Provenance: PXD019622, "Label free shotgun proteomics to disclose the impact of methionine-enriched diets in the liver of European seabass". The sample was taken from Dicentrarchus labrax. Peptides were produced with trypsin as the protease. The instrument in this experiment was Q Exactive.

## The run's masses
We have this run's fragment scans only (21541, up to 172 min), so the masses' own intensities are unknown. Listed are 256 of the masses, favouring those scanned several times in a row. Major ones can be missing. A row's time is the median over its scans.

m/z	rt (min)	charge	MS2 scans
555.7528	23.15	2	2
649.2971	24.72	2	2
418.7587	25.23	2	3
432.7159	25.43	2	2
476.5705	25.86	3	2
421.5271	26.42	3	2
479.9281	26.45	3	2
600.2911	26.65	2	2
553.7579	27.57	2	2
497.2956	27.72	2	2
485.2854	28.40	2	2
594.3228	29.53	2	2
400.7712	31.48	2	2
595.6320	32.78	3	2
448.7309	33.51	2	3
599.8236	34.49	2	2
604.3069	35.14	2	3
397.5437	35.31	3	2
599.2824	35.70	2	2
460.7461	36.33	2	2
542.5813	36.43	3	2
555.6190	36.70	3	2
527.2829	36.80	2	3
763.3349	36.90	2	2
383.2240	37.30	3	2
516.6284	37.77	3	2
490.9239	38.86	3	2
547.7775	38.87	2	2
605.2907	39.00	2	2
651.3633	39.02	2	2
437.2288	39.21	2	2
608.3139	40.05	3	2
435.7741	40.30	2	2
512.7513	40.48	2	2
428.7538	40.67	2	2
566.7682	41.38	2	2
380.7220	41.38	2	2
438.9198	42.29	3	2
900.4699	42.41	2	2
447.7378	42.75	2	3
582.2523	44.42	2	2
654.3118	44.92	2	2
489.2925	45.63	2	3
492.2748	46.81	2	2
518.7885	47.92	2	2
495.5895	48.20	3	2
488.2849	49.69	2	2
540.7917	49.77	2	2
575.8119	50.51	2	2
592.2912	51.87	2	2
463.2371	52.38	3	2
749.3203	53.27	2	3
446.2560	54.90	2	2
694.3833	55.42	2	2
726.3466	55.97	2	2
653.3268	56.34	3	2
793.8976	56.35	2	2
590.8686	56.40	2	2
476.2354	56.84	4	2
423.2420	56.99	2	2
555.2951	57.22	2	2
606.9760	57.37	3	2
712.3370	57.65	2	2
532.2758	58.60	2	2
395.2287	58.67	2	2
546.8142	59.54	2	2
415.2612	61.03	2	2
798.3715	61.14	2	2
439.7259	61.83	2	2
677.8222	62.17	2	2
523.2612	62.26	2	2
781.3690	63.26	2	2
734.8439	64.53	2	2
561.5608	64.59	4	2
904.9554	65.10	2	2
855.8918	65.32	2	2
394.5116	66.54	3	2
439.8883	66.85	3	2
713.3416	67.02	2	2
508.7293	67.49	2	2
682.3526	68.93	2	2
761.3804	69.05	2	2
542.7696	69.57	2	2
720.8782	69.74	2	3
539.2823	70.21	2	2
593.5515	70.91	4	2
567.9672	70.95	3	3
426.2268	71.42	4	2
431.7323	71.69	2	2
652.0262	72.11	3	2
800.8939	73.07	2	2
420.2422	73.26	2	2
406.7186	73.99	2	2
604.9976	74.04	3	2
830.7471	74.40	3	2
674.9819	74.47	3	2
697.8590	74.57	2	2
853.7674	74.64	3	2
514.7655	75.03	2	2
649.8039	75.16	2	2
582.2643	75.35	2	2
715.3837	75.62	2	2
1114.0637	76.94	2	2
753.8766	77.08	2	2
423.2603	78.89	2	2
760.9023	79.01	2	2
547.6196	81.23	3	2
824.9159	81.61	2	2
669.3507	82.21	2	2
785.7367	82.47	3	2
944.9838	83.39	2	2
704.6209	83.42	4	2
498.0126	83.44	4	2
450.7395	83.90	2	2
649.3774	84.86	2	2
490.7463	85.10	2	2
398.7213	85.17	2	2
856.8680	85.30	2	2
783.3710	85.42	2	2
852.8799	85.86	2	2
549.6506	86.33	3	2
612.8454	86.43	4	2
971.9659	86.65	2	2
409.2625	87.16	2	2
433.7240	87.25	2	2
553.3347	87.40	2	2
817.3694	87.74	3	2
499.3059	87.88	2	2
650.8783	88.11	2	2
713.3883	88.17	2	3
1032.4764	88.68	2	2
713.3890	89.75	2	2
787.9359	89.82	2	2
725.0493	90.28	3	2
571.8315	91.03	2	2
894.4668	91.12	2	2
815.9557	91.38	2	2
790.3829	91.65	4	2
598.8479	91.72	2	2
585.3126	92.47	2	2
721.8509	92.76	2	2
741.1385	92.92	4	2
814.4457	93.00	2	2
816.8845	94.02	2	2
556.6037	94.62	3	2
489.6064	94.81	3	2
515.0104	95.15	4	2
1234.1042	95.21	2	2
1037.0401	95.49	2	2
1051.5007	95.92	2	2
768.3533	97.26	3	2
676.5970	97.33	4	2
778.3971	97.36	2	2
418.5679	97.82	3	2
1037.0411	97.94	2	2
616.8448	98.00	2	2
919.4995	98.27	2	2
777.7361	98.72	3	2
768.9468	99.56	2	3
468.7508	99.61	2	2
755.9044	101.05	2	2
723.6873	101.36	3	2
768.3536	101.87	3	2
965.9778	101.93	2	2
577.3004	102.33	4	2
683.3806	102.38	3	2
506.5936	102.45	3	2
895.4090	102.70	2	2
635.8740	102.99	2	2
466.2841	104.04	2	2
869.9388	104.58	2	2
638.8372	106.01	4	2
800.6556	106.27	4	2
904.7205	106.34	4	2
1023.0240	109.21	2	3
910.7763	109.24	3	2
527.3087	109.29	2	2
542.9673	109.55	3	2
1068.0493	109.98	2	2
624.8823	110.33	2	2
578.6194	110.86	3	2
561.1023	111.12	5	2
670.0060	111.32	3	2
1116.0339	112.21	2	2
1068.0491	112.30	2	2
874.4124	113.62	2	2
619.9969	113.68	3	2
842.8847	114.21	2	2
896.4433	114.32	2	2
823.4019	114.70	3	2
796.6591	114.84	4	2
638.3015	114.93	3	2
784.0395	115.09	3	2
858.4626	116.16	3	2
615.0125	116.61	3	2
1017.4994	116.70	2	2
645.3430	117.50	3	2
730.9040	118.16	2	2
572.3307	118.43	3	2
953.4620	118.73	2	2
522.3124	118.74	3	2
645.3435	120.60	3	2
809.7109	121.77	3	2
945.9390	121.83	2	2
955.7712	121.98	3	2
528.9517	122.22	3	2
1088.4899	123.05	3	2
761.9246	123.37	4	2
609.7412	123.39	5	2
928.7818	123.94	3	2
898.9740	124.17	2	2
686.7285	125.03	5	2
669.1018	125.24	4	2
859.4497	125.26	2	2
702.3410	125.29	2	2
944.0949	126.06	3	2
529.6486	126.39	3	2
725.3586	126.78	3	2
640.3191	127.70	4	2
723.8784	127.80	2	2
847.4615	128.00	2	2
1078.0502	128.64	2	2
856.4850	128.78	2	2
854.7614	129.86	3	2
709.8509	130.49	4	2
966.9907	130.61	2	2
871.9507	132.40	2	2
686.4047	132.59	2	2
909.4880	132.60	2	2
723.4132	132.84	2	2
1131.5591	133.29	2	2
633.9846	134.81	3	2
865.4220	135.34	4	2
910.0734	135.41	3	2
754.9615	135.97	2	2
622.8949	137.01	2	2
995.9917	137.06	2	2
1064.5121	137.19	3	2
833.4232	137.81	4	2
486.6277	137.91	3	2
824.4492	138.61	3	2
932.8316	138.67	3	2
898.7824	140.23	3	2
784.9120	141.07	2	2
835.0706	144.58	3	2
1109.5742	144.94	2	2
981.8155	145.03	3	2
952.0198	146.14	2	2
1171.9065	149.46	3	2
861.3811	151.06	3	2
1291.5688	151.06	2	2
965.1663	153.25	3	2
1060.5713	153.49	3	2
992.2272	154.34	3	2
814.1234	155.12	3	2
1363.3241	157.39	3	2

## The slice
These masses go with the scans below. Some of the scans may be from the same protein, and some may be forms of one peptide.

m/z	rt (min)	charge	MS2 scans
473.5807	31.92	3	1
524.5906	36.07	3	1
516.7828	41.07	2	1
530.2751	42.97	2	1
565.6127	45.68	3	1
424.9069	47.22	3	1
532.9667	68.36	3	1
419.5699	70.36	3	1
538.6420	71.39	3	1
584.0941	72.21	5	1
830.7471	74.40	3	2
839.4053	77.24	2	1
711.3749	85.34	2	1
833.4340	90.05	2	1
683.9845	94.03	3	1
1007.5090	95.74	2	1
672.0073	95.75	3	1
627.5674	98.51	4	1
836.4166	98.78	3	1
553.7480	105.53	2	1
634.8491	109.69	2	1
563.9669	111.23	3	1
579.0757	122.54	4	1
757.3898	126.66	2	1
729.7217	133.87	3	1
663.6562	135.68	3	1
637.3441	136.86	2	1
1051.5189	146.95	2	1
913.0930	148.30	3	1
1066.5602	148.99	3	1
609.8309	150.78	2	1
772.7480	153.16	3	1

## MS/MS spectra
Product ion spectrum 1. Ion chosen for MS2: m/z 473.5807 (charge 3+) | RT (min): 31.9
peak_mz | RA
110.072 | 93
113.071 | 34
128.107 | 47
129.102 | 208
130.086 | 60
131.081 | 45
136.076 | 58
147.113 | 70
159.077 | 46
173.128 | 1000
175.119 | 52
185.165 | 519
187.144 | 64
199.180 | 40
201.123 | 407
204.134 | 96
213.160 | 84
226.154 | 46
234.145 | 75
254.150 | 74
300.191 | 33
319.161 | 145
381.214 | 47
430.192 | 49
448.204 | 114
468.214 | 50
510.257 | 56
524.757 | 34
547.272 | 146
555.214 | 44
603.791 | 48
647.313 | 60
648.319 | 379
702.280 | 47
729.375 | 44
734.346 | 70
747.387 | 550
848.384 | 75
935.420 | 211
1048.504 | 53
ID: VIGTISNSHEFSK, probability 0.99
From: Endothelin-converting enzyme 1 (ECE1, E6ZEV2)
Peak labels:
110.072  H immonium
129.102  y(1)-H2O+
130.086  y(1)-NH3+
147.113  y(1)+
185.165  a(2)+
213.160  b(2)+
234.145  y(2)+
381.214  y(3)+
468.214  y(8)++
510.257  y(4)+
524.757  y(9)++
603.791  y(11)++
647.313  y(5)+
734.346  y(6)+
848.384  y(7)+
935.420  y(8)+
1048.504  y(9)+
Apparently also in the isolation window: SIVTVEDGK, 2+, precursor 474.26. Ions: b(2)+ 201.123, y(2)+ 204.134, b(3)+ 300.191, y(3)+ 319.161, y(4)+ 448.204, y(5)+ 547.272, y(6)+ 648.319, y(7)+ 747.387

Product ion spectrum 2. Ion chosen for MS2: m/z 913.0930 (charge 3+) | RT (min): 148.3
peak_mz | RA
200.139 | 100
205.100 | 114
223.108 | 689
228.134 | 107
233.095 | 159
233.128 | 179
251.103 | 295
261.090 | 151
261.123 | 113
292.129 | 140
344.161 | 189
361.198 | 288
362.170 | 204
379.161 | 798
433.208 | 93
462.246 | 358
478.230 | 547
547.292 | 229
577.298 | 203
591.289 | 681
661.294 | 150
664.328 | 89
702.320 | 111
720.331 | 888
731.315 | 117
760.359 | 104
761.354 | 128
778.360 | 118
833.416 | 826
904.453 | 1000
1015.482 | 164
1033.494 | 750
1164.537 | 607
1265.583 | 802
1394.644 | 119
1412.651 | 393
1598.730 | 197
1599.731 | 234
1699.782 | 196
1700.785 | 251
ID: SYQVVSNPYTWFTMEALEETWR, probability 0.99
From: Spectrin alpha chain, non-erythrocytic 1 (sptan1, A0A8C4ER16)
Peak labels:
200.139  internal-QV-CO
223.108  a(2)+
228.134  internal-QV
233.095  b(2)-H2O+
233.128  internal-PY-CO
251.103  b(2)+
261.090  internal-ME
261.123  internal-PY
292.129  internal-YQ
344.161  internal-PYT-H2O
361.198  y(2)+
362.170  internal-PYT
379.161  b(3)+
462.246  y(3)+
478.230  b(4)+
577.298  b(5)+
591.289  y(4)+
664.328  b(6)+
702.320  y(5)-H2O+
720.331  y(5)+
760.359  b(7)-H2O+
833.416  y(6)+
904.453  y(7)+
1015.482  y(8)-H2O+
1033.494  y(8)+
1164.537  y(9)+
1265.583  y(10)+
1394.644  y(11)-H2O+
1412.651  y(11)+
1598.730  y(12)+
1599.731  y(12)+ isotope
1699.782  y(13)+
1700.785  y(13)+ isotope

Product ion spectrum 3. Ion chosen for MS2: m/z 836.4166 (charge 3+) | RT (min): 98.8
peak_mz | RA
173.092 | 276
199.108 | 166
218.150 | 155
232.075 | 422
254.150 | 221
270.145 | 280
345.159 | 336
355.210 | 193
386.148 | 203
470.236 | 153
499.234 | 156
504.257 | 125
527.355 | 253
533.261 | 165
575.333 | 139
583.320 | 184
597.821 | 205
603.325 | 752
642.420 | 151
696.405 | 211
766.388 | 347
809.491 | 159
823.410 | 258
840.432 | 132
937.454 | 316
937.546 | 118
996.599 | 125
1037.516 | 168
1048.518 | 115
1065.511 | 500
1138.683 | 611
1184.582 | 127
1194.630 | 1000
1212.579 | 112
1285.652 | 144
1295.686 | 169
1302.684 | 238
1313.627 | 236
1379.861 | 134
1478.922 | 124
ID: RFEAVYGNQFTPC[+57.0215]QLLLDHAK, probability 0.90
From: Trifunctional enzyme subunit alpha, mitochondrial (A0A8C4H9J1)
Peak labels:
199.108  internal-TP
218.150  y(2)+
355.210  y(3)+
386.148  internal-PC[+57.0215]Q
470.236  y(4)+
499.234  internal-PC[+57.0215]QL
504.257  b(4)+
533.261  b(9)++
575.333  a(5)+
583.320  y(5)+
597.821  y(10)++
603.325  b(5)+
696.405  y(6)+
766.388  b(6)+
809.491  y(7)+
823.410  b(7)+
937.454  b(8)+
937.546  y(8)+
1037.516  a(9)+
1065.511  b(9)+
1184.582  a(10)+
1194.630  y(10)+
1212.579  b(10)+
1295.686  y(11)+
1313.627  b(11)+
Apparently also in the isolation window: TAAC[+57.0215]LAAGNTVVLKPAQVTPLTALK, 3+, precursor 836.81. Ions: b(2)+ 173.092, y(6)+ 642.420, y(11)+ 1138.683, y(13)+ 1379.861, y(14)+ 1478.922

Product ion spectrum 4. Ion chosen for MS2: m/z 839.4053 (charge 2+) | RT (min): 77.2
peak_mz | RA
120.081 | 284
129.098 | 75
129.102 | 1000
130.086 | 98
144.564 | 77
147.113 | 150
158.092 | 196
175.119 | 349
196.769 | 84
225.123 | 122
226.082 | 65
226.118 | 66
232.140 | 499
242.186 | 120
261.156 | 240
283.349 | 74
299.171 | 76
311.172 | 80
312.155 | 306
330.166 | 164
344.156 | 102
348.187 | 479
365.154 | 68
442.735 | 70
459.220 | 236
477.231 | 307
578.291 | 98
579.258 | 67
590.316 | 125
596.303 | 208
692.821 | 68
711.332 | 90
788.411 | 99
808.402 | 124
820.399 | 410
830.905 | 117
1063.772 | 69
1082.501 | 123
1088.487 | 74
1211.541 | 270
ID: [-17.0265]-QNLKEDETFIESNK, probability 0.99
From: Hephaestin (cp, A0A8C4EHH6)
Peak labels:
120.081  F immonium
129.102  y(1)-H2O+
130.086  y(1)-NH3+
147.113  y(1)+
226.082  b(2)+
242.186  internal-LK
261.156  y(2)+
311.172  a(3)+
312.155  internal-IES-H2O
330.166  internal-IES
348.187  y(3)+
459.220  y(4)-H2O+
477.231  y(4)+
578.291  b(5)-H2O+
590.316  y(5)+
596.303  b(5)+
711.332  b(6)+
1082.501  y(9)+
1088.487  b(9)+
1211.541  y(10)+

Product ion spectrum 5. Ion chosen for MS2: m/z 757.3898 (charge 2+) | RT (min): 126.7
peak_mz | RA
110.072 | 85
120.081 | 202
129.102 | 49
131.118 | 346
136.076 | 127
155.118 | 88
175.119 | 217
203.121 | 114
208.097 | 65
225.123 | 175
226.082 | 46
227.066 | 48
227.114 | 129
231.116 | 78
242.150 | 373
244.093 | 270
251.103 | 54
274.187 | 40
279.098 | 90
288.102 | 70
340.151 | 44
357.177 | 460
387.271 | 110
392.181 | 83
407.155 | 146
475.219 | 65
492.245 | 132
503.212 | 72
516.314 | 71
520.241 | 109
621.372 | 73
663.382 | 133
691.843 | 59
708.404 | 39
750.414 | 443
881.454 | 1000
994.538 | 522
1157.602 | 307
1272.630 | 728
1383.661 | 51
ID: IQDYIMSFELVR, probability 0.99
From: Trifunctional enzyme subunit alpha, mitochondrial (A0A8C4H9J1)
Peak labels:
120.081  F immonium
136.076  Y immonium
175.119  y(1)+
225.123  b(2)-NH3+
242.150  b(2)+
244.093  internal-QD
251.103  internal-DY-CO
274.187  y(2)+
279.098  internal-DY
340.151  b(3)-NH3+
357.177  b(3)+
387.271  y(3)+
392.181  internal-DYI
407.155  internal-QDY
492.245  a(4)+
503.212  b(4)-NH3+
516.314  y(4)+
520.241  b(4)+
663.382  y(5)+
691.843  y(11)-H2O++
750.414  y(6)+
881.454  y(7)+
994.538  y(8)+
1157.602  y(9)+
1272.630  y(10)+
1383.661  y(11)-NH3+

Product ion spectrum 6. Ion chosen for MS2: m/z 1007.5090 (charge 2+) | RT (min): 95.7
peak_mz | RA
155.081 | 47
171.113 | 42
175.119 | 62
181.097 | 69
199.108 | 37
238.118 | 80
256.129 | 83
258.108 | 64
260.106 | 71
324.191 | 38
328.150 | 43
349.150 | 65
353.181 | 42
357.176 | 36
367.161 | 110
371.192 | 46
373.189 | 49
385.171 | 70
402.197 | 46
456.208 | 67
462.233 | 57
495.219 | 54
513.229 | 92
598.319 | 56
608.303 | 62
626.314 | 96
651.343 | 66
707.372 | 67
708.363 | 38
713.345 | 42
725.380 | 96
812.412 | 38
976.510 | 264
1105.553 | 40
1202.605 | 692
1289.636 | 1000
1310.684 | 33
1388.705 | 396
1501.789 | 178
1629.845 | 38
ID: GPTEQLVSPEPEVYAIER, probability 0.99
From: Protein phosphatase 1A (ppm1aa, A0A8C4GWF7)
Peak labels:
155.081  b(2)+
171.113  internal-PT-CO
175.119  y(1)+
181.097  internal-PT-H2O
199.108  internal-PT
238.118  b(3)-H2O+
256.129  b(3)+
258.108  internal-EQ
328.150  internal-PTE
353.181  internal-EQL-H2O
357.176  a(4)+
367.161  b(4)-H2O+
371.192  internal-EQL
385.171  b(4)+
456.208  internal-PTEQ
495.219  b(5)-H2O+
513.229  b(5)+
598.319  a(6)+
608.303  b(6)-H2O+
626.314  b(6)+
651.343  y(5)+
707.372  b(7)-H2O+
708.363  b(7)-NH3+
725.380  b(7)+
812.412  b(8)+
976.510  y(8)+
1105.553  y(9)+
1202.605  y(10)+
1289.636  y(11)+
1388.705  y(12)+
1501.789  y(13)+
1629.845  y(14)+

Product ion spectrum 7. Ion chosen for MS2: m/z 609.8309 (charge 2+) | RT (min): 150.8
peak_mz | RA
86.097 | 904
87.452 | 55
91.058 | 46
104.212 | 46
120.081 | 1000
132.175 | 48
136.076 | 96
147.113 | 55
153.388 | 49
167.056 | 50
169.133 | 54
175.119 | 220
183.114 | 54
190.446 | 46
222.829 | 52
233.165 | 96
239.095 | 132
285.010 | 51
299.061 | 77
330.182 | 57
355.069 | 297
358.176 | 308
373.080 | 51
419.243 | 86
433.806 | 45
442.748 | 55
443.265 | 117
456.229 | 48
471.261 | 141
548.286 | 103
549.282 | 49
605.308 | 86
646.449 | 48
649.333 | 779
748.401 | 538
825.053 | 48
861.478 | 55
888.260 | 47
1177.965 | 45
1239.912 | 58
ID: [-17.0265]-QVFLVTELMR, probability 0.99
From: Ribosomal protein S6 kinase (rps6ka1, A0A8C4DDN2)
Peak labels:
86.097  L/I immonium
120.081  F immonium
175.119  y(1)+
183.114  a(2)+
330.182  a(3)+
358.176  b(3)+
419.243  y(3)+
443.265  a(4)+
471.261  b(4)+
548.286  y(4)+
649.333  y(5)+
748.401  y(6)+
861.478  y(7)+

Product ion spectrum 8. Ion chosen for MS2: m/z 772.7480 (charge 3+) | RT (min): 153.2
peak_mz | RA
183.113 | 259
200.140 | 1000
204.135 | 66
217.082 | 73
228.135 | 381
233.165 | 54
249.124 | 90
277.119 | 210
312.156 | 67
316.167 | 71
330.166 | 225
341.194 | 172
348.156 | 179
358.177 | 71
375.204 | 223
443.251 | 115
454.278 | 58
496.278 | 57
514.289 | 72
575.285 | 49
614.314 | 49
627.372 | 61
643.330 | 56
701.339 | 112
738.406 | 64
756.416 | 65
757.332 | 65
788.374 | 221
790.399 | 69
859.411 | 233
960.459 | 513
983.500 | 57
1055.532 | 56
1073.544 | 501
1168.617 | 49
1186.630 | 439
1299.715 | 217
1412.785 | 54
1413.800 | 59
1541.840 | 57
ID: NLFEALSELIILTASSC[+57.0215]LHGK, probability 0.99
From: Lanosterol 14-alpha demethylase (A0A8P4K4J6)
Peak labels:
200.140  a(2)+
204.135  y(2)+
217.082  internal-SE
228.135  b(2)+
249.124  internal-FE-CO
277.119  internal-FE
312.156  internal-LSE-H2O
330.166  internal-LSE
341.194  y(3)+
348.156  internal-FEA
358.177  b(3)-NH3+
375.204  b(3)+
443.251  internal-LSEL
454.278  y(4)+
575.285  b(5)+
614.314  y(5)+
701.339  y(6)+
788.374  y(7)+
859.411  y(8)+
960.459  y(9)+
1055.532  y(10)-H2O+
1073.544  y(10)+
1168.617  y(11)-H2O+
1186.630  y(11)+
1299.715  y(12)+
1412.785  y(13)+
1413.800  y(13)+ isotope
1541.840  y(14)+

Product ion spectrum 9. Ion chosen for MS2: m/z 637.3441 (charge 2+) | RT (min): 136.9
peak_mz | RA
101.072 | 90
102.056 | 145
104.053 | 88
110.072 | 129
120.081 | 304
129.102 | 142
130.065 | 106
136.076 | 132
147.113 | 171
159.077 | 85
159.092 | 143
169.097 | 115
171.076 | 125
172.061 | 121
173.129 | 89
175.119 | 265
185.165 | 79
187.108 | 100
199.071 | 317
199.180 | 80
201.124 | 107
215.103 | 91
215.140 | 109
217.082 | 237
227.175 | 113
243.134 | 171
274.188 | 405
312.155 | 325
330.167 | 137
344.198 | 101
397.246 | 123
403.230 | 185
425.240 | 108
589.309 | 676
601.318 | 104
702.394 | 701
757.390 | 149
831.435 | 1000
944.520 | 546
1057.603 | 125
ID: ESLLELWEVR, probability 0.99
From: Spectrin alpha chain, non-erythrocytic 1 (sptan1, A0A8C4ER16)
Peak labels:
102.056  a(1)+
159.092  W immonium
173.129  internal-SL-CO
175.119  y(1)+
199.071  b(2)-H2O+
199.180  internal-LL-CO
201.124  internal-SL
215.140  internal-LE-CO
217.082  b(2)+
227.175  internal-LL
243.134  internal-LE
274.188  y(2)+
312.155  b(3)-H2O+
330.167  b(3)+
403.230  y(3)+
425.240  b(4)-H2O+
589.309  y(4)+
702.394  y(5)+
831.435  y(6)+
944.520  y(7)+
1057.603  y(8)+

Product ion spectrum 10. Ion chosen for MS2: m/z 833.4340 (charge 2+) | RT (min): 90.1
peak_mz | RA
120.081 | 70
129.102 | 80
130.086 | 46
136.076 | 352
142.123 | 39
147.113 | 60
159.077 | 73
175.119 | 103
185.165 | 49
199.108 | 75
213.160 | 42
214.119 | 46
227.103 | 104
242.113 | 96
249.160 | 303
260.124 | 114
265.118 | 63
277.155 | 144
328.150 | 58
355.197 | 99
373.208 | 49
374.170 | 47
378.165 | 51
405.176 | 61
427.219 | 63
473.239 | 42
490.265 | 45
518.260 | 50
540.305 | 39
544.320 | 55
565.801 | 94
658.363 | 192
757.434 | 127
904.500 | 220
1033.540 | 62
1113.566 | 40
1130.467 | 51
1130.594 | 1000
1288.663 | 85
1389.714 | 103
ID: LYTGTPEFVNGLQAR, probability 0.99
From: Ergosterol biosynthesis 28 homolog (A0A8P4G388)
Peak labels:
120.081  F immonium
136.076  Y immonium
159.077  internal-TG
175.119  y(1)+
199.108  internal-TP
214.119  internal-VN
227.103  internal-PE
242.113  internal-TGT-H2O
249.160  a(2)+
260.124  internal-TGT
265.118  internal-YT
277.155  b(2)+
328.150  internal-TPE
374.170  internal-PEF
473.239  internal-PEFV
518.260  b(5)-H2O+
544.320  y(5)+
565.801  y(10)++
658.363  y(6)+
757.434  y(7)+
904.500  y(8)+
1033.540  y(9)+
1113.566  y(10)-NH3+
1130.594  y(10)+
1288.663  y(12)+
1389.714  y(13)+

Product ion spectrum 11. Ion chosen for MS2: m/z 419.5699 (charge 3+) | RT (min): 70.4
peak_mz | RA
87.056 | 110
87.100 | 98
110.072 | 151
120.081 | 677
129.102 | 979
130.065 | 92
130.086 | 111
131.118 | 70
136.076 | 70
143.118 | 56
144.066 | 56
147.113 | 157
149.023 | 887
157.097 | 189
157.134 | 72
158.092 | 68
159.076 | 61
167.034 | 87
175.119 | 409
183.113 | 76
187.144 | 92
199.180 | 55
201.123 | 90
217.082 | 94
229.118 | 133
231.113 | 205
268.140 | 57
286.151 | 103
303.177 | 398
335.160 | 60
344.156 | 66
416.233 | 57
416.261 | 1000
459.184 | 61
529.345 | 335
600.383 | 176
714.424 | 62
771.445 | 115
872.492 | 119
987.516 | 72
ID: GVIDTGNALIQR, probability 0.99
From: Spectrin alpha chain, non-erythrocytic 1 (sptan1, A0A8C4ER16)
Peak labels:
87.056  N immonium
129.102  a(2)+
157.097  b(2)+
158.092  y(1)-NH3+
159.076  internal-TG
175.119  y(1)+
201.123  internal-ID-CO
217.082  internal-DT
229.118  internal-ID
286.151  y(2)-NH3+
303.177  y(2)+
344.156  internal-TGNA
416.261  y(3)+
529.345  y(4)+
600.383  y(5)+
714.424  y(6)+
771.445  y(7)+
872.492  y(8)+
987.516  y(9)+

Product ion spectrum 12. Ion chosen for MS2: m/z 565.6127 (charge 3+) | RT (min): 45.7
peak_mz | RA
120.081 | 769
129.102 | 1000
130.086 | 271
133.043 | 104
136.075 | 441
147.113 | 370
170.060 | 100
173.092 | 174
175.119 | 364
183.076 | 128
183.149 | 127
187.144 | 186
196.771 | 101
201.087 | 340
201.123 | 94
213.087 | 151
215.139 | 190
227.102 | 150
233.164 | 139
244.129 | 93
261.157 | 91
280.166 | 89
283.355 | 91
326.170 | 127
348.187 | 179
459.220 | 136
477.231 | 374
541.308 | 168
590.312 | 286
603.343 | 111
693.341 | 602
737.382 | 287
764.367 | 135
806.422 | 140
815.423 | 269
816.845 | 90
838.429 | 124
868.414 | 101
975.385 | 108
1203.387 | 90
Relative to scan 4, the neutral mass is about 17.02 Da heavier. Shared peaks include that scan's y(1)+, y(2)+, y(3)+, y(4)+ and y(5)+.
ID: QNLKEDETFIESNK, probability 0.99
From: Hephaestin (cp, A0A8C4EHH6)
Peak labels:
120.081  F immonium
129.102  y(1)-H2O+
130.086  y(1)-NH3+
147.113  y(1)+
244.129  y(2)-NH3+
261.157  y(2)+
348.187  y(3)+
459.220  y(4)-H2O+
477.231  y(4)+
590.312  y(5)+
737.382  y(6)+
838.429  y(7)+

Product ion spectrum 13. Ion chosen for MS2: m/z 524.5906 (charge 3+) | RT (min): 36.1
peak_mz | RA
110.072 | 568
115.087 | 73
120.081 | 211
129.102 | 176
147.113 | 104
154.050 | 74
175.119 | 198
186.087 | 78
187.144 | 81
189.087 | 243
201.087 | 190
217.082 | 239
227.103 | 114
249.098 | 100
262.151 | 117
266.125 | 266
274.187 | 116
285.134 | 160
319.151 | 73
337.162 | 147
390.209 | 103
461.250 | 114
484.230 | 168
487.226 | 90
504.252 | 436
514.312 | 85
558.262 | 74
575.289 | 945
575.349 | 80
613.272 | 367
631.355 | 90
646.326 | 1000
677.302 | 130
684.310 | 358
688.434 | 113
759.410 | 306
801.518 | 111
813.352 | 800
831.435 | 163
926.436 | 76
ID: HQAFEAELAANQSR, probability 0.99
From: Spectrin alpha chain, non-erythrocytic 1 (sptan1, A0A8C4ER16)
Peak labels:
110.072  H immonium
120.081  F immonium
175.119  y(1)+
186.087  internal-AN
201.087  internal-EA
249.098  b(2)-NH3+
262.151  y(2)+
266.125  b(2)+
319.151  b(3)-H2O+
337.162  b(3)+
390.209  y(3)+
484.230  b(4)+
487.226  y(4)-NH3+
504.252  y(4)+
558.262  y(5)-NH3+
575.289  y(5)+
613.272  b(5)+
646.326  y(6)+
684.310  b(6)+
759.410  y(7)+
813.352  b(7)+
926.436  b(8)+

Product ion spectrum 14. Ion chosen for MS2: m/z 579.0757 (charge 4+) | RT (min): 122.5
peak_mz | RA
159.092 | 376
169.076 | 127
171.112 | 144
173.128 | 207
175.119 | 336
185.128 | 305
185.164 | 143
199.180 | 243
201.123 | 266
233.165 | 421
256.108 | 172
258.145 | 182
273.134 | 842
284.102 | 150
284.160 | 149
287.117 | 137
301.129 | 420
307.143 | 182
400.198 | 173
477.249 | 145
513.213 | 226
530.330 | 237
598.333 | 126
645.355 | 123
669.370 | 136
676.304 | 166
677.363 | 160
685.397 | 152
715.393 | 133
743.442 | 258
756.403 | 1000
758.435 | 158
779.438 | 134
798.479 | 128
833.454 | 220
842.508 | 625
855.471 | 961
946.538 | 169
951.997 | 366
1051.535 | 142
ID: LAILSEEKESLLELWEVRR, probability 0.90
From: Spectrin alpha chain, non-erythrocytic 1 (sptan1, A0A8C4ER16)
Peak labels:
159.092  W immonium
175.119  y(1)+
185.128  b(2)+
598.333  b(11)-H2O++
715.393  y(11)++
779.438  y(12)++
951.997  y(15)++
Apparently also in the isolation window: NWVSAFLYR, 2+, precursor 578.30. Ions: b(2)+ 301.129, b(3)+ 400.198, y(5)+ 669.370, y(6)+ 756.403, y(7)+ 855.471

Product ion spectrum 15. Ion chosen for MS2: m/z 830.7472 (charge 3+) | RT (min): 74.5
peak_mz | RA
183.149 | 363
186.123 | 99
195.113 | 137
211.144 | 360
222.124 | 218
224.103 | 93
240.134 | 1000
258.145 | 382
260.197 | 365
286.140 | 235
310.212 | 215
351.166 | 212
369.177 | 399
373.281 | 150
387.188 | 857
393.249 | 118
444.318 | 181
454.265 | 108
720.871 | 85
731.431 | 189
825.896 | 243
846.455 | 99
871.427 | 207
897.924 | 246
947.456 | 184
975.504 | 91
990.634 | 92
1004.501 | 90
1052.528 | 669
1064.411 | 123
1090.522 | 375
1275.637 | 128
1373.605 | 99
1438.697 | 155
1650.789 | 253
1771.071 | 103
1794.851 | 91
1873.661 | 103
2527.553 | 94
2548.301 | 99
ID: EKEPIVGSPDYGKDEDSAEALLK, probability 0.99
From: Spectrin alpha chain, non-erythrocytic 1 (sptan1, A0A8C4ER16)
Peak labels:
183.149  internal-PI-CO
186.123  internal-GK
211.144  internal-PI
240.134  b(2)-H2O+
258.145  b(2)+
260.197  y(2)+
310.212  internal-PIV
369.177  b(3)-H2O+
373.281  y(3)+
387.188  b(3)+
444.318  y(4)+
454.265  internal-PIVGS
731.431  y(7)+
825.896  y(15)++
846.455  y(8)+
897.924  y(17)++
947.456  y(18)++
975.504  y(9)+
1052.528  b(10)+
1090.522  y(10)+
1275.637  y(12)+
1438.697  y(13)+
1650.789  y(15)+
1794.851  y(17)+

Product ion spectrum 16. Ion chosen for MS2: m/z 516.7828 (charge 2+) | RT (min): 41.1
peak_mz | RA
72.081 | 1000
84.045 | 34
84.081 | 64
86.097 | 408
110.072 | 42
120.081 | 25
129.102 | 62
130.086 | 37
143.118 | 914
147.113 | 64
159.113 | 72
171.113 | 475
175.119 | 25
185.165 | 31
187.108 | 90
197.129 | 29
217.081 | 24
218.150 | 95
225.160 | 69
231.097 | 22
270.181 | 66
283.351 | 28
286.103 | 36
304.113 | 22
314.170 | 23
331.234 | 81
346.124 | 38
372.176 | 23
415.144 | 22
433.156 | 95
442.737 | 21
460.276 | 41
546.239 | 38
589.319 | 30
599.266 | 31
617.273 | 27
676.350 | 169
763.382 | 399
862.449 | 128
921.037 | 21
ID: GLVSSEELAK, probability 0.99
From: Spectrin alpha chain, non-erythrocytic 1 (sptan1, A0A8C4ER16)
Peak labels:
72.081  V immonium
84.045  E-H2O immonium
84.081  K-NH3 immonium
86.097  L/I immonium
129.102  y(1)-H2O+
130.086  y(1)-NH3+
143.118  a(2)+
147.113  y(1)+
159.113  internal-VS-CO
171.113  b(2)+
187.108  internal-VS
217.081  internal-SE
218.150  y(2)+
270.181  b(3)+
286.103  internal-SSE-H2O
304.113  internal-SSE
314.170  internal-ELA
331.234  y(3)+
346.124  internal-SEE
372.176  internal-EEL
433.156  internal-SSEE
460.276  y(4)+
589.319  y(5)+
676.350  y(6)+
763.382  y(7)+
862.449  y(8)+

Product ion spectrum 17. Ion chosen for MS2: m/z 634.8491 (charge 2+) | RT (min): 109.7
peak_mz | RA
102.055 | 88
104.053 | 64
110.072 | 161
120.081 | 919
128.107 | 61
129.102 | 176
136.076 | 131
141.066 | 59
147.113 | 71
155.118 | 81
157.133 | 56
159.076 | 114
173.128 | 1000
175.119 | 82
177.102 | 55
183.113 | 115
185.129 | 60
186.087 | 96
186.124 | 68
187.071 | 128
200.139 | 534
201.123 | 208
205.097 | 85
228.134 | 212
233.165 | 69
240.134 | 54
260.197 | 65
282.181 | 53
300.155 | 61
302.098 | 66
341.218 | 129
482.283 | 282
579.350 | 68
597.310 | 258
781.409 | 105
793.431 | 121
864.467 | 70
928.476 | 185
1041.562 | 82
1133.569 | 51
ID: NLLFSDGYVLK, probability 0.99
From: Ribosomal protein S6 kinase (rps6ka1, A0A8C4DDN2)
Peak labels:
120.081  F immonium
129.102  y(1)-H2O+
136.076  Y immonium
147.113  y(1)+
200.139  a(2)+
228.134  b(2)+
260.197  y(2)+
341.218  b(3)+
579.350  y(5)+
781.409  y(7)+
928.476  y(8)+
1041.562  y(9)+

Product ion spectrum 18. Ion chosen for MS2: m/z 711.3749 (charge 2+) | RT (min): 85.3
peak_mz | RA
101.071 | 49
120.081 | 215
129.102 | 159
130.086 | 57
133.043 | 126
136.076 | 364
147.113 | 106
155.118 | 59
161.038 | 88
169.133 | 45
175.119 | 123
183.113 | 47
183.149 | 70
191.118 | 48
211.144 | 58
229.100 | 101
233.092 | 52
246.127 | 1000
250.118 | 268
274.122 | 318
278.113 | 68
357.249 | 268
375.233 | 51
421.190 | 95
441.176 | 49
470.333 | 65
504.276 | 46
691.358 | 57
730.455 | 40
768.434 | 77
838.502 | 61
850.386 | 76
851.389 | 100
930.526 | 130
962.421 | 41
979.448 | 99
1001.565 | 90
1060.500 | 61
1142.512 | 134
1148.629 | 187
ID: C[+57.0215]IFASNTSALPIK, probability 0.99
From: Trifunctional enzyme subunit alpha, mitochondrial (A0A8C4H9J1)
Peak labels:
120.081  F immonium
129.102  y(1)-H2O+
130.086  y(1)-NH3+
133.043  a(1)+
147.113  y(1)+
183.149  internal-LP-CO
211.144  internal-LP
246.127  a(2)+
274.122  b(2)+
357.249  y(3)+
421.190  b(3)+
470.333  y(4)+
930.526  y(9)+
1001.565  y(10)+
1148.629  y(11)+

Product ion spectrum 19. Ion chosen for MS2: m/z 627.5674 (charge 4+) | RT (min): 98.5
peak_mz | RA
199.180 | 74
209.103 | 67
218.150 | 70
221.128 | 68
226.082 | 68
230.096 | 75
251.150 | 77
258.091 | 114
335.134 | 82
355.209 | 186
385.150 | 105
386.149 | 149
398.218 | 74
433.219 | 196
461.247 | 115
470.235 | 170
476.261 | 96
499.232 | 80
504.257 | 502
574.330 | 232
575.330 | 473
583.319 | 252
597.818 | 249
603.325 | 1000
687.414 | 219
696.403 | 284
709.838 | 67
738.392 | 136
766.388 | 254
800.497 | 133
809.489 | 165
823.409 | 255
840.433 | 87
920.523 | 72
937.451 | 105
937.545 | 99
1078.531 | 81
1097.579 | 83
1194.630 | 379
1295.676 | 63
The same neutral mass as scan 3, at another charge and at about the same time. Recurring here: that scan's y(4)+, y(5)+, y(6)+, y(7)+, y(8)+, y(10)+, y(10)++ and y(11)+.
ID: RFEAVYGNQFTPC[+57.0215]QLLLDHAK, probability 0.99
From: Trifunctional enzyme subunit alpha, mitochondrial (A0A8C4H9J1)
Peak labels:
209.103  internal-HA
218.150  y(2)+
230.096  internal-PC[+57.0215]-CO
258.091  internal-PC[+57.0215]
335.134  internal-YGN
355.209  y(3)+
386.149  internal-PC[+57.0215]Q
433.219  b(3)+
470.235  y(4)+
476.261  a(4)+
499.232  internal-PC[+57.0215]QL
504.257  b(4)+
575.330  a(5)+
583.319  y(5)+
597.818  y(10)++
603.325  b(5)+
696.403  y(6)+
738.392  a(6)+
766.388  b(6)+
809.489  y(7)+
823.409  b(7)+
920.523  y(8)-NH3+
937.451  b(8)+
937.545  y(8)+
1097.579  y(9)+
1194.630  y(10)+
1295.676  y(11)+
Apparently also in the isolation window: FIHLLHSDDPDQQYLILNTAR, 4+, precursor 628.08. Ions: b(3)+ 398.218, y(4)+ 461.247, y(5)+ 574.330, y(6)+ 687.414, y(7)+ 800.497, b(9)+ 1078.531

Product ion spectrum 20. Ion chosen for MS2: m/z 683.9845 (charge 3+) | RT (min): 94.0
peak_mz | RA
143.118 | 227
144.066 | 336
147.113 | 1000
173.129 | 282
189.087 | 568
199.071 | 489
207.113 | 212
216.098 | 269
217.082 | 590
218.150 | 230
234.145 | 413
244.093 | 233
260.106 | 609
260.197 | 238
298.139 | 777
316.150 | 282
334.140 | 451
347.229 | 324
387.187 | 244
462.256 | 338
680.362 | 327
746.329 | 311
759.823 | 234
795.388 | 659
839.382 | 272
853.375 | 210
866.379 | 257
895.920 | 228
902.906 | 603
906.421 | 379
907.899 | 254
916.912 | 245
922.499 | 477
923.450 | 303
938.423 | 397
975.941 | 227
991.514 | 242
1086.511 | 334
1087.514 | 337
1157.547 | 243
ID: DTVAC[+57.0215]SQQAYQDAFDISK via the M+3 peak, probability 0.90
From: Tyrosine 3-monooxygenase/tryptophan 5-monooxygenase activation protein, beta polypeptide a (ywhaba, A0A8C4EZF2)
Peak labels:
147.113  y(1)+
189.087  a(2)+
199.071  b(2)-H2O+
216.098  internal-SQ
217.082  b(2)+
234.145  y(2)+
244.093  internal-QD
298.139  b(3)-H2O+
316.150  b(3)+
334.140  internal-DAF
347.229  y(3)+
387.187  b(4)+
462.256  y(4)+
680.362  y(6)+
795.388  y(7)+
866.379  y(15)++
906.421  y(8)-NH3+
923.450  y(8)+
1086.511  y(9)+
1087.514  y(9)+ isotope
1157.547  y(10)+

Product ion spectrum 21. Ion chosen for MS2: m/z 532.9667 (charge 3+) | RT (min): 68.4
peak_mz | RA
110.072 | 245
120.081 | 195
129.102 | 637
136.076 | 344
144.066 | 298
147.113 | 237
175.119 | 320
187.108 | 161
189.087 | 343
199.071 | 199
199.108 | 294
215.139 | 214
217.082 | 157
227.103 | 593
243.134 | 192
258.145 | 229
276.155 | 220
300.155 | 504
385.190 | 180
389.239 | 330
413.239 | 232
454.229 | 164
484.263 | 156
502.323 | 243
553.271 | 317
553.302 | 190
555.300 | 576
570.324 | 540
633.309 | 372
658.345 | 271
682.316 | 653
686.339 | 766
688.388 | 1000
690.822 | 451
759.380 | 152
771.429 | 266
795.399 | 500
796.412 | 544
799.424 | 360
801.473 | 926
ID: VKEVNPEIGEILEK, probability 0.99
From: Trifunctional enzyme subunit alpha, mitochondrial (A0A8C4H9J1)
Peak labels:
129.102  y(1)-H2O+
147.113  y(1)+
258.145  y(2)-H2O+
276.155  y(2)+
300.155  internal-EIG
389.239  y(3)+
413.239  internal-IGEI
454.229  internal-NPEI
502.323  y(4)+
553.302  b(5)-NH3+
570.324  b(5)+
688.388  y(6)+
796.412  b(7)+
801.473  y(7)+

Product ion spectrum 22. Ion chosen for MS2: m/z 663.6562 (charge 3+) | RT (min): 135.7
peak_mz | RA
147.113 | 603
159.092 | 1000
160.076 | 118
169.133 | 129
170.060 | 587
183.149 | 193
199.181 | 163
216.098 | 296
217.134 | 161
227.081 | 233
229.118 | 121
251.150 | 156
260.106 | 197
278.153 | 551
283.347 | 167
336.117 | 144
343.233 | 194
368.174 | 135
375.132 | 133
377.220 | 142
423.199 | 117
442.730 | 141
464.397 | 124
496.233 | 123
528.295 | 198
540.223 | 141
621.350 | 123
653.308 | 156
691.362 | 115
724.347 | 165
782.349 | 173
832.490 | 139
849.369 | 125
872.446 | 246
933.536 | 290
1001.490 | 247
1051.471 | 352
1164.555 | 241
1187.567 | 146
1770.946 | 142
ID: WGPFSNLWEHNMLVMK, probability 0.90
From: Endothelin-converting enzyme 1 (ECE1, E6ZEV2)
Peak labels:
147.113  y(1)+
159.092  W immonium
278.153  y(2)+
377.220  y(3)+
496.233  internal-HNML
621.350  y(5)+
872.446  y(7)+
1001.490  y(8)+
1187.567  y(9)+

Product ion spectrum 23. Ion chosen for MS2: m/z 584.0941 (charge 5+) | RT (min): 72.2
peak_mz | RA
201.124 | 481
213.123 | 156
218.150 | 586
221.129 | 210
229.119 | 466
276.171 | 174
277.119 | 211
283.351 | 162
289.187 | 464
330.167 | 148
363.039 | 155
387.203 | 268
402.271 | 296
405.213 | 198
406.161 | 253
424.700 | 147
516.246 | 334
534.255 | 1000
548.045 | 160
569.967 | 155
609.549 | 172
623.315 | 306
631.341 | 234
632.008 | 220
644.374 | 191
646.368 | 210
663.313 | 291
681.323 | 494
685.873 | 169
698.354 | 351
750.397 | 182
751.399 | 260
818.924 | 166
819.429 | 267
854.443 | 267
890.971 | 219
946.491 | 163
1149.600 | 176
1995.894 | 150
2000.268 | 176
ID: KFEEFQTDLAAHEERVNEVNQLAAK, probability 0.99
From: Spectrin alpha chain, non-erythrocytic 1 (sptan1, A0A8C4ER16)
Peak labels:
201.124  y(2)-NH3+
218.150  y(2)+
229.119  internal-DL
276.171  b(2)+
277.119  internal-FE
289.187  y(3)+
330.167  internal-TDL
387.203  b(3)-H2O+
402.271  y(4)+
405.213  b(3)+
406.161  internal-FEE
516.246  b(13)+++
534.255  b(4)+
569.967  y(15)+++
631.341  y(17)+++
644.374  y(6)+
663.313  b(5)-H2O+
681.323  b(5)+
685.873  y(12)++
750.397  y(13)++
818.924  y(14)++
819.429  y(14)++ isotope
854.443  y(15)++

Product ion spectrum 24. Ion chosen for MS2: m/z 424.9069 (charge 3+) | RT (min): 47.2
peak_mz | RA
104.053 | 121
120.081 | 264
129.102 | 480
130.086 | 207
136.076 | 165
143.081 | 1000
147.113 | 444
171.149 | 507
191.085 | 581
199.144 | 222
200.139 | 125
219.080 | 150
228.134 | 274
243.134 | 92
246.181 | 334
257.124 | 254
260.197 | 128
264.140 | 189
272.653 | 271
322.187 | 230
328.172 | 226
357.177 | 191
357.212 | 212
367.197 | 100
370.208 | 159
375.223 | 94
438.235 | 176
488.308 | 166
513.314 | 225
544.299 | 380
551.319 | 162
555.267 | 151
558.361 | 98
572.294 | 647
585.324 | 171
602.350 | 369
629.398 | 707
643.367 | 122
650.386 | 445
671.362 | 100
ID: GNRPFVNLEVK, probability 0.99
From: 3CxxC-type domain-containing protein (LOC127349884, A0A8C4H703)
Peak labels:
120.081  F immonium
129.102  y(1)-H2O+
130.086  y(1)-NH3+
147.113  y(1)+
246.181  y(2)+
328.172  b(3)+
357.177  internal-NLE
357.212  y(3)-H2O+
375.223  y(3)+
488.308  y(4)+
544.299  a(5)+
551.319  y(9)++
555.267  b(5)-NH3+
572.294  b(5)+
585.324  y(5)-NH3+
602.350  y(5)+
643.367  a(6)+
671.362  b(6)+

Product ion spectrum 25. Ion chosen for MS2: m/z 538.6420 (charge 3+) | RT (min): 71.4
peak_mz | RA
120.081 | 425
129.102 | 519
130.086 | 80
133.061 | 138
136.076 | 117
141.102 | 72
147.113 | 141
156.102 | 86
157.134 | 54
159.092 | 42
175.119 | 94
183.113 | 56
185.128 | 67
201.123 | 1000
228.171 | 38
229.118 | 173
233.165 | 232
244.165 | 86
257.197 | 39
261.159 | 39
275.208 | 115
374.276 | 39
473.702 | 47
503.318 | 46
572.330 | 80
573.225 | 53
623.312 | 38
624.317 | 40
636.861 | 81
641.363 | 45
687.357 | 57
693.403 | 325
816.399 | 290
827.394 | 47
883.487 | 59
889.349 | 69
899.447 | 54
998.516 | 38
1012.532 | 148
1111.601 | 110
ID: not identified

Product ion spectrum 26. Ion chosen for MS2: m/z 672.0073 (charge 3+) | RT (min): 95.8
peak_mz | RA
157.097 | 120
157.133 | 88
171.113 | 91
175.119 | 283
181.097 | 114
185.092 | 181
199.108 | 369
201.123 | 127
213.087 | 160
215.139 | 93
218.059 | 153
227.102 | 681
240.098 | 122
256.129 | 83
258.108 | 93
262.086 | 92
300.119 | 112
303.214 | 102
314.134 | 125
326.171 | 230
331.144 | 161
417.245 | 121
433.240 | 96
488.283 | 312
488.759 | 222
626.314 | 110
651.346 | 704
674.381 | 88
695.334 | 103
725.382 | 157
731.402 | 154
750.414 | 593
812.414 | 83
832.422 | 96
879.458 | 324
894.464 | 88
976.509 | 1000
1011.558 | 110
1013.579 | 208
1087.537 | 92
The same neutral mass as scan 6, at another charge and at about the same time. Recurring here: scan 6's b(3)+, b(6)+, b(7)+, b(8)+, y(1)+, y(5)+ and y(8)+.
ID: GPTEQLVSPEPEVYAIER, probability 0.99
From: Protein phosphatase 1A (ppm1aa, A0A8C4GWF7)
Peak labels:
157.097  internal-SP-CO
171.113  internal-PT-CO
175.119  y(1)+
181.097  internal-PT-H2O
185.092  internal-SP
199.108  internal-PT
227.102  internal-PE
240.098  internal-EQ-H2O
256.129  b(3)+
258.108  internal-EQ
314.134  internal-SPE
326.171  internal-PEV
417.245  y(3)+
488.283  y(4)+
488.759  y(8)++
626.314  b(6)+
651.346  y(5)+
725.382  b(7)+
750.414  y(6)+
812.414  b(8)+
879.458  y(7)+
976.509  y(8)+
1087.537  y(9)-H2O+

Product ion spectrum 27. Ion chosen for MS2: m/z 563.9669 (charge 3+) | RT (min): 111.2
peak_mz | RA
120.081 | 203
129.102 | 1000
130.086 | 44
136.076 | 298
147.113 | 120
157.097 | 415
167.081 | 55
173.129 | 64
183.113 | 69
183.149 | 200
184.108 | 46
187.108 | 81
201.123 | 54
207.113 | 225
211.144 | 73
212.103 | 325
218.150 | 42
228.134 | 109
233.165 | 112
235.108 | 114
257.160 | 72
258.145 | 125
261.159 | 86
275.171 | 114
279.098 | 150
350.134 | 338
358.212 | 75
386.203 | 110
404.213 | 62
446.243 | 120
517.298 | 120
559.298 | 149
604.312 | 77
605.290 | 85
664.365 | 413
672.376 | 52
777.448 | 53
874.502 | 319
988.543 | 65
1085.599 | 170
ID: GVAYDVPNPIFLEQK, probability 0.99
From: Lanosterol 14-alpha demethylase (A0A8P4K4J6)
Peak labels:
120.081  F immonium
129.102  a(2)+
130.086  y(1)-NH3+
136.076  Y immonium
147.113  y(1)+
157.097  b(2)+
183.149  internal-PI-CO
184.108  internal-PN-CO
207.113  internal-AY-CO
211.144  internal-PI
212.103  internal-PN
228.134  b(3)+
233.165  internal-IF-CO
235.108  internal-AY
257.160  y(2)-H2O+
258.145  y(2)-NH3+
261.159  internal-IF
275.171  y(2)+
279.098  internal-YD
350.134  internal-AYD
358.212  internal-PIF
386.203  y(3)-H2O+
404.213  y(3)+
517.298  y(4)+
605.290  b(6)+
664.365  y(5)+
777.448  y(6)+
874.502  y(7)+
988.543  y(8)+
1085.599  y(9)+

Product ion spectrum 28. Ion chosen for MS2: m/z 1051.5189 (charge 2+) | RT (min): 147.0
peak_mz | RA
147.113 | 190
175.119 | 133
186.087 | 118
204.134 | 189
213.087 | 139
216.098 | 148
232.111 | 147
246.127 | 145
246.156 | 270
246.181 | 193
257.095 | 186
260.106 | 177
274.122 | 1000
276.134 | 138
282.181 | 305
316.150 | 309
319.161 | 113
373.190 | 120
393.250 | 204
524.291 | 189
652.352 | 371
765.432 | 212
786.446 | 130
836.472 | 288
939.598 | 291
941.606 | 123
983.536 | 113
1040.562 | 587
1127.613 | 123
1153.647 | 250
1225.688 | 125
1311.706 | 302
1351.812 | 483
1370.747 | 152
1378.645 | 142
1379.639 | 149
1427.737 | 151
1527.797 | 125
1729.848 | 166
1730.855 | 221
ID: LC[+57.0215]VSDTDSALGFALGAMFVK, probability 0.99
From: Endothelin-converting enzyme 1 (ECE1, E6ZEV2)
Peak labels:
147.113  y(1)+
232.111  internal-C[+57.0215]V-CO
246.127  a(2)+
246.181  y(2)+
260.106  internal-C[+57.0215]V
274.122  b(2)+
276.134  internal-GFA
373.190  b(3)+
393.250  y(3)+
524.291  y(4)+
652.352  y(6)+
765.432  y(7)+
836.472  y(8)+
983.536  y(9)+
1040.562  y(10)+
1153.647  y(11)+
1311.706  y(13)+
1527.797  y(15)+
1729.848  y(17)+
1730.855  y(17)+ isotope

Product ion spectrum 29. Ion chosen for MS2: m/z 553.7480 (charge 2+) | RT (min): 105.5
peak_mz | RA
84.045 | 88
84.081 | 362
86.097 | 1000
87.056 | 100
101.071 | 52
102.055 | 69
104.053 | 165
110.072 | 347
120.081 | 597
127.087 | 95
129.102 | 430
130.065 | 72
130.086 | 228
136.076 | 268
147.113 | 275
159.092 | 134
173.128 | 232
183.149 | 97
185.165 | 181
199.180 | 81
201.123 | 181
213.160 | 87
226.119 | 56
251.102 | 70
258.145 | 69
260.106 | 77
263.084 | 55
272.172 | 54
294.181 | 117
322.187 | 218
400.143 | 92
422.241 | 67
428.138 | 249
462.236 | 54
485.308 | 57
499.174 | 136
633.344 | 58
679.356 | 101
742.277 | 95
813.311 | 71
ID: C[+39.9949]FHAWGAFK, probability 0.70
From: Protein flightless-1 homolog (flii, A0A8C4DQI9), if the peptide is right
Peak labels:
84.081  K-NH3 immonium
110.072  H immonium
120.081  F immonium
129.102  y(1)-H2O+
130.086  y(1)-NH3+
147.113  y(1)+
159.092  W immonium
263.084  a(2)+
294.181  y(2)+
400.143  a(3)+
422.241  y(4)+
428.138  b(3)+
499.174  b(4)+
679.356  y(6)+
742.277  b(6)+
813.311  b(7)+

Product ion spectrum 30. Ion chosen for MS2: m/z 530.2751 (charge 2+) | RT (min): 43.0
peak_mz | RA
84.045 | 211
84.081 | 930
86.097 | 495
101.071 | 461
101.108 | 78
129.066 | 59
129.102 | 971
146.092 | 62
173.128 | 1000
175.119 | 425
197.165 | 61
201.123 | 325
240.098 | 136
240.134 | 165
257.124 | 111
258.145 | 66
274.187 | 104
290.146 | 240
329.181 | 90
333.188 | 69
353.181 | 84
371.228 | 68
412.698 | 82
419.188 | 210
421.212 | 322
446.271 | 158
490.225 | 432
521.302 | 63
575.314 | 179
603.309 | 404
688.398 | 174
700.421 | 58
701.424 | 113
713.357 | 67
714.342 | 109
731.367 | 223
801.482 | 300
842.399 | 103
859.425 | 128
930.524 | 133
ID: SLQQLAEDR, probability 0.99
From: Spectrin alpha chain, non-erythrocytic 1 (sptan1, A0A8C4ER16)
Peak labels:
84.045  E-H2O immonium
86.097  L/I immonium
101.071  Q immonium
173.128  a(2)+
175.119  y(1)+
201.123  b(2)+
257.124  internal-QQ
290.146  y(2)+
329.181  b(3)+
419.188  y(3)+
421.212  y(7)-H2O++
490.225  y(4)+
603.309  y(5)+
713.357  y(6)-H2O+
714.342  y(6)-NH3+
731.367  y(6)+
842.399  y(7)-NH3+
859.425  y(7)+

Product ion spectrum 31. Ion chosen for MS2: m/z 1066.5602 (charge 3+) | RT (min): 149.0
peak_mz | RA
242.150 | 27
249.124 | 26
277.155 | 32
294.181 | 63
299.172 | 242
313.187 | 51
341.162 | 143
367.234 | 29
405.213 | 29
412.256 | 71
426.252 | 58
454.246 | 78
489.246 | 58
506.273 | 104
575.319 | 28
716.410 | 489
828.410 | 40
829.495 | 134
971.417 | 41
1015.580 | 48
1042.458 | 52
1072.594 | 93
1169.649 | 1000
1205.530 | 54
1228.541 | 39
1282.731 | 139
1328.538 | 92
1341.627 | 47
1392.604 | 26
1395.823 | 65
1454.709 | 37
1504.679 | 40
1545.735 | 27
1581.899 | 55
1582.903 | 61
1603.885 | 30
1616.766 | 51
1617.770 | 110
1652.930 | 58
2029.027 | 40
ID: VAQLYADLDGGFSHAAWLLPGWLPLPSFR, probability 0.90
From: Lanosterol 14-alpha demethylase (A0A8P4K4J6)
Peak labels:
242.150  internal-QL
277.155  internal-LY
299.172  b(3)+
313.187  internal-AQL
341.162  internal-PGW
405.213  internal-QLY
412.256  b(4)+
454.246  internal-LPGW
489.246  y(4)-NH3+
506.273  y(4)+
575.319  b(5)+
716.410  y(6)+
829.495  y(7)+
1015.580  y(8)+
1072.594  y(9)+
1169.649  y(10)+
1282.731  y(11)+
1395.823  y(12)+
1545.735  b(15)+
1581.899  y(13)+
1582.903  y(13)+ isotope
1616.766  b(16)+
1652.930  y(14)+
2029.027  b(19)+

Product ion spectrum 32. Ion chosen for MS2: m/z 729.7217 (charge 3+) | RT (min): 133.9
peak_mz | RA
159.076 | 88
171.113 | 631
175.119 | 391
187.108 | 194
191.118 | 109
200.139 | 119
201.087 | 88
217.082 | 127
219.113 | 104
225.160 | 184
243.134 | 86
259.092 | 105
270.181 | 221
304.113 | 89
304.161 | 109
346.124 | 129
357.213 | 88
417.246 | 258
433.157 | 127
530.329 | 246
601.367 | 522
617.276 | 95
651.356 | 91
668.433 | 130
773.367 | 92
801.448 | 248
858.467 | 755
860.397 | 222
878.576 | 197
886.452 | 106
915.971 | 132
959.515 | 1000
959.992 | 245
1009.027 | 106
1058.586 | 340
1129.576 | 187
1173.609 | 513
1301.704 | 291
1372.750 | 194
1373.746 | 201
Relative to scan 16, the neutral mass is about 1154.59 Da heavier. The peaks in common include that scan's b(2)+ and b(3)+. Shifted by that mass: that scan's y(1)+ to 1301.704 (y(12)+ here), y(2)+ to 1372.750 (y(13)+ here).
ID: GLVSSEELAKDVTGAEALLER, probability 0.99
From: Spectrin alpha chain, non-erythrocytic 1 (sptan1, A0A8C4ER16)
Peak labels:
159.076  internal-TG
171.113  b(2)+
175.119  y(1)+
187.108  internal-VS
200.139  internal-AK
201.087  internal-AE
217.082  internal-SE
243.134  internal-EL
259.092  internal-EE
270.181  b(3)+
304.113  internal-SSE
304.161  y(2)+
346.124  internal-SEE
357.213  b(4)+
417.246  y(3)+
433.157  internal-SSEE
530.329  y(4)+
601.367  y(5)+
651.356  y(12)++
801.448  y(7)+
858.467  y(8)+
886.452  b(9)+
915.971  y(17)++
959.515  y(9)+
1009.027  y(19)++
1058.586  y(10)+
1129.576  b(11)+
1173.609  y(11)+
1301.704  y(12)+
1372.750  y(13)+
1373.746  y(13)+ isotope

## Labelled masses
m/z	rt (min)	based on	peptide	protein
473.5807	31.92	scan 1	VIGTISNSHEFSK	ECE1
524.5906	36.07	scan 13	HQAFEAELAANQSR	sptan1
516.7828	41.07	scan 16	GLVSSEELAK	sptan1
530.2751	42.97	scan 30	SLQQLAEDR	sptan1
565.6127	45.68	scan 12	QNLKEDETFIESNK	Hephaestin (A0A8C4EHH6)
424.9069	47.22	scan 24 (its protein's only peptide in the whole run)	GNRPFVNLEVK	3CxxC-type domain-containing protein (A0A8C4H703) (rests on one peptide)
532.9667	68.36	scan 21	VKEVNPEIGEILEK	Trifunctional enzyme subunit alpha, mitochondrial (A0A8C4H9J1)
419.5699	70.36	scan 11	GVIDTGNALIQR	sptan1
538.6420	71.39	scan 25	unknown	-
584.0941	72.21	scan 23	KFEEFQTDLAAHEERVNEVNQLAAK	sptan1
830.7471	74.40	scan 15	EKEPIVGSPDYGKDEDSAEALLK	sptan1
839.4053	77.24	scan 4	[-17.0265]-QNLKEDETFIESNK	Hephaestin (A0A8C4EHH6)
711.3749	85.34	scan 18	C[+57.0215]IFASNTSALPIK	Trifunctional enzyme subunit alpha, mitochondrial (A0A8C4H9J1)
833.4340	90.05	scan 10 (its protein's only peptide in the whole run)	LYTGTPEFVNGLQAR	Ergosterol biosynthesis 28 homolog (A0A8P4G388) (rests on one peptide)
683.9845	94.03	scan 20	DTVAC[+57.0215]SQQAYQDAFDISK via the M+3 peak	ywhaba
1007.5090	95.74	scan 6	GPTEQLVSPEPEVYAIER	ppm1aa
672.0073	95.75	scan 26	GPTEQLVSPEPEVYAIER	ppm1aa
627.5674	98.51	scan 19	RFEAVYGNQFTPC[+57.0215]QLLLDHAK	Trifunctional enzyme subunit alpha, mitochondrial (A0A8C4H9J1)
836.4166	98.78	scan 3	RFEAVYGNQFTPC[+57.0215]QLLLDHAK	Trifunctional enzyme subunit alpha, mitochondrial (A0A8C4H9J1)
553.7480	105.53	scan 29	C[+39.9949]FHAWGAFK (uncertain)	flii, if the peptide is right
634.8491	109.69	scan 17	NLLFSDGYVLK	rps6ka1
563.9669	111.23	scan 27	GVAYDVPNPIFLEQK	Lanosterol 14-alpha demethylase (A0A8P4K4J6)
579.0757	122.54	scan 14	LAILSEEKESLLELWEVRR	sptan1
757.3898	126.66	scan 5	IQDYIMSFELVR	Trifunctional enzyme subunit alpha, mitochondrial (A0A8C4H9J1)
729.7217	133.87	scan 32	GLVSSEELAKDVTGAEALLER	sptan1
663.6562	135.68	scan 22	WGPFSNLWEHNMLVMK	ECE1
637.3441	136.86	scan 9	ESLLELWEVR	sptan1
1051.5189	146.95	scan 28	LC[+57.0215]VSDTDSALGFALGAMFVK	ECE1
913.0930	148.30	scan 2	SYQVVSNPYTWFTMEALEETWR	sptan1
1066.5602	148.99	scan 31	VAQLYADLDGGFSHAAWLLPGWLPLPSFR	Lanosterol 14-alpha demethylase (A0A8P4K4J6)
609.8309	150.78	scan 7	[-17.0265]-QVFLVTELMR	rps6ka1
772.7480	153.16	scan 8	NLFEALSELIILTASSC[+57.0215]LHGK	Lanosterol 14-alpha demethylase (A0A8P4K4J6)

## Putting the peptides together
- Scans 1, 22 and 28: 3 peptides of Endothelin-converting enzyme 1 (ECE1, E6ZEV2). These scans cover residues 128-143, 416-435 and 721-733 of its 752 residues.
- Scans 2, 9, 11, 13, 14, 15, 16, 23, 30 and 32: 10 peptides of Spectrin alpha chain, non-erythrocytic 1 (sptan1, A0A8C4ER16). These scans cover residues 190-214, 442-460, 614-627, 908-930, 1219-1227, 1362-1382, 1615-1626 and 2166-2187 of its 2479 residues.
- Scans 3, 5, 18, 19 and 21: 4 peptides of Trifunctional enzyme subunit alpha, mitochondrial (A0A8C4H9J1). These scans cover residues 249-260, 451-463, 626-639 and 716-736 of its 744 residues.
- Scans 7 and 17: 2 peptides of Ribosomal protein S6 kinase (rps6ka1, A0A8C4DDN2). These scans cover residues 508-518 and 581-590 of its 832 residues.
- Scans 8, 27 and 31: 3 peptides of Lanosterol 14-alpha demethylase (A0A8P4K4J6). These scans cover residues 145-159, 196-216 and 226-254 of its 506 residues.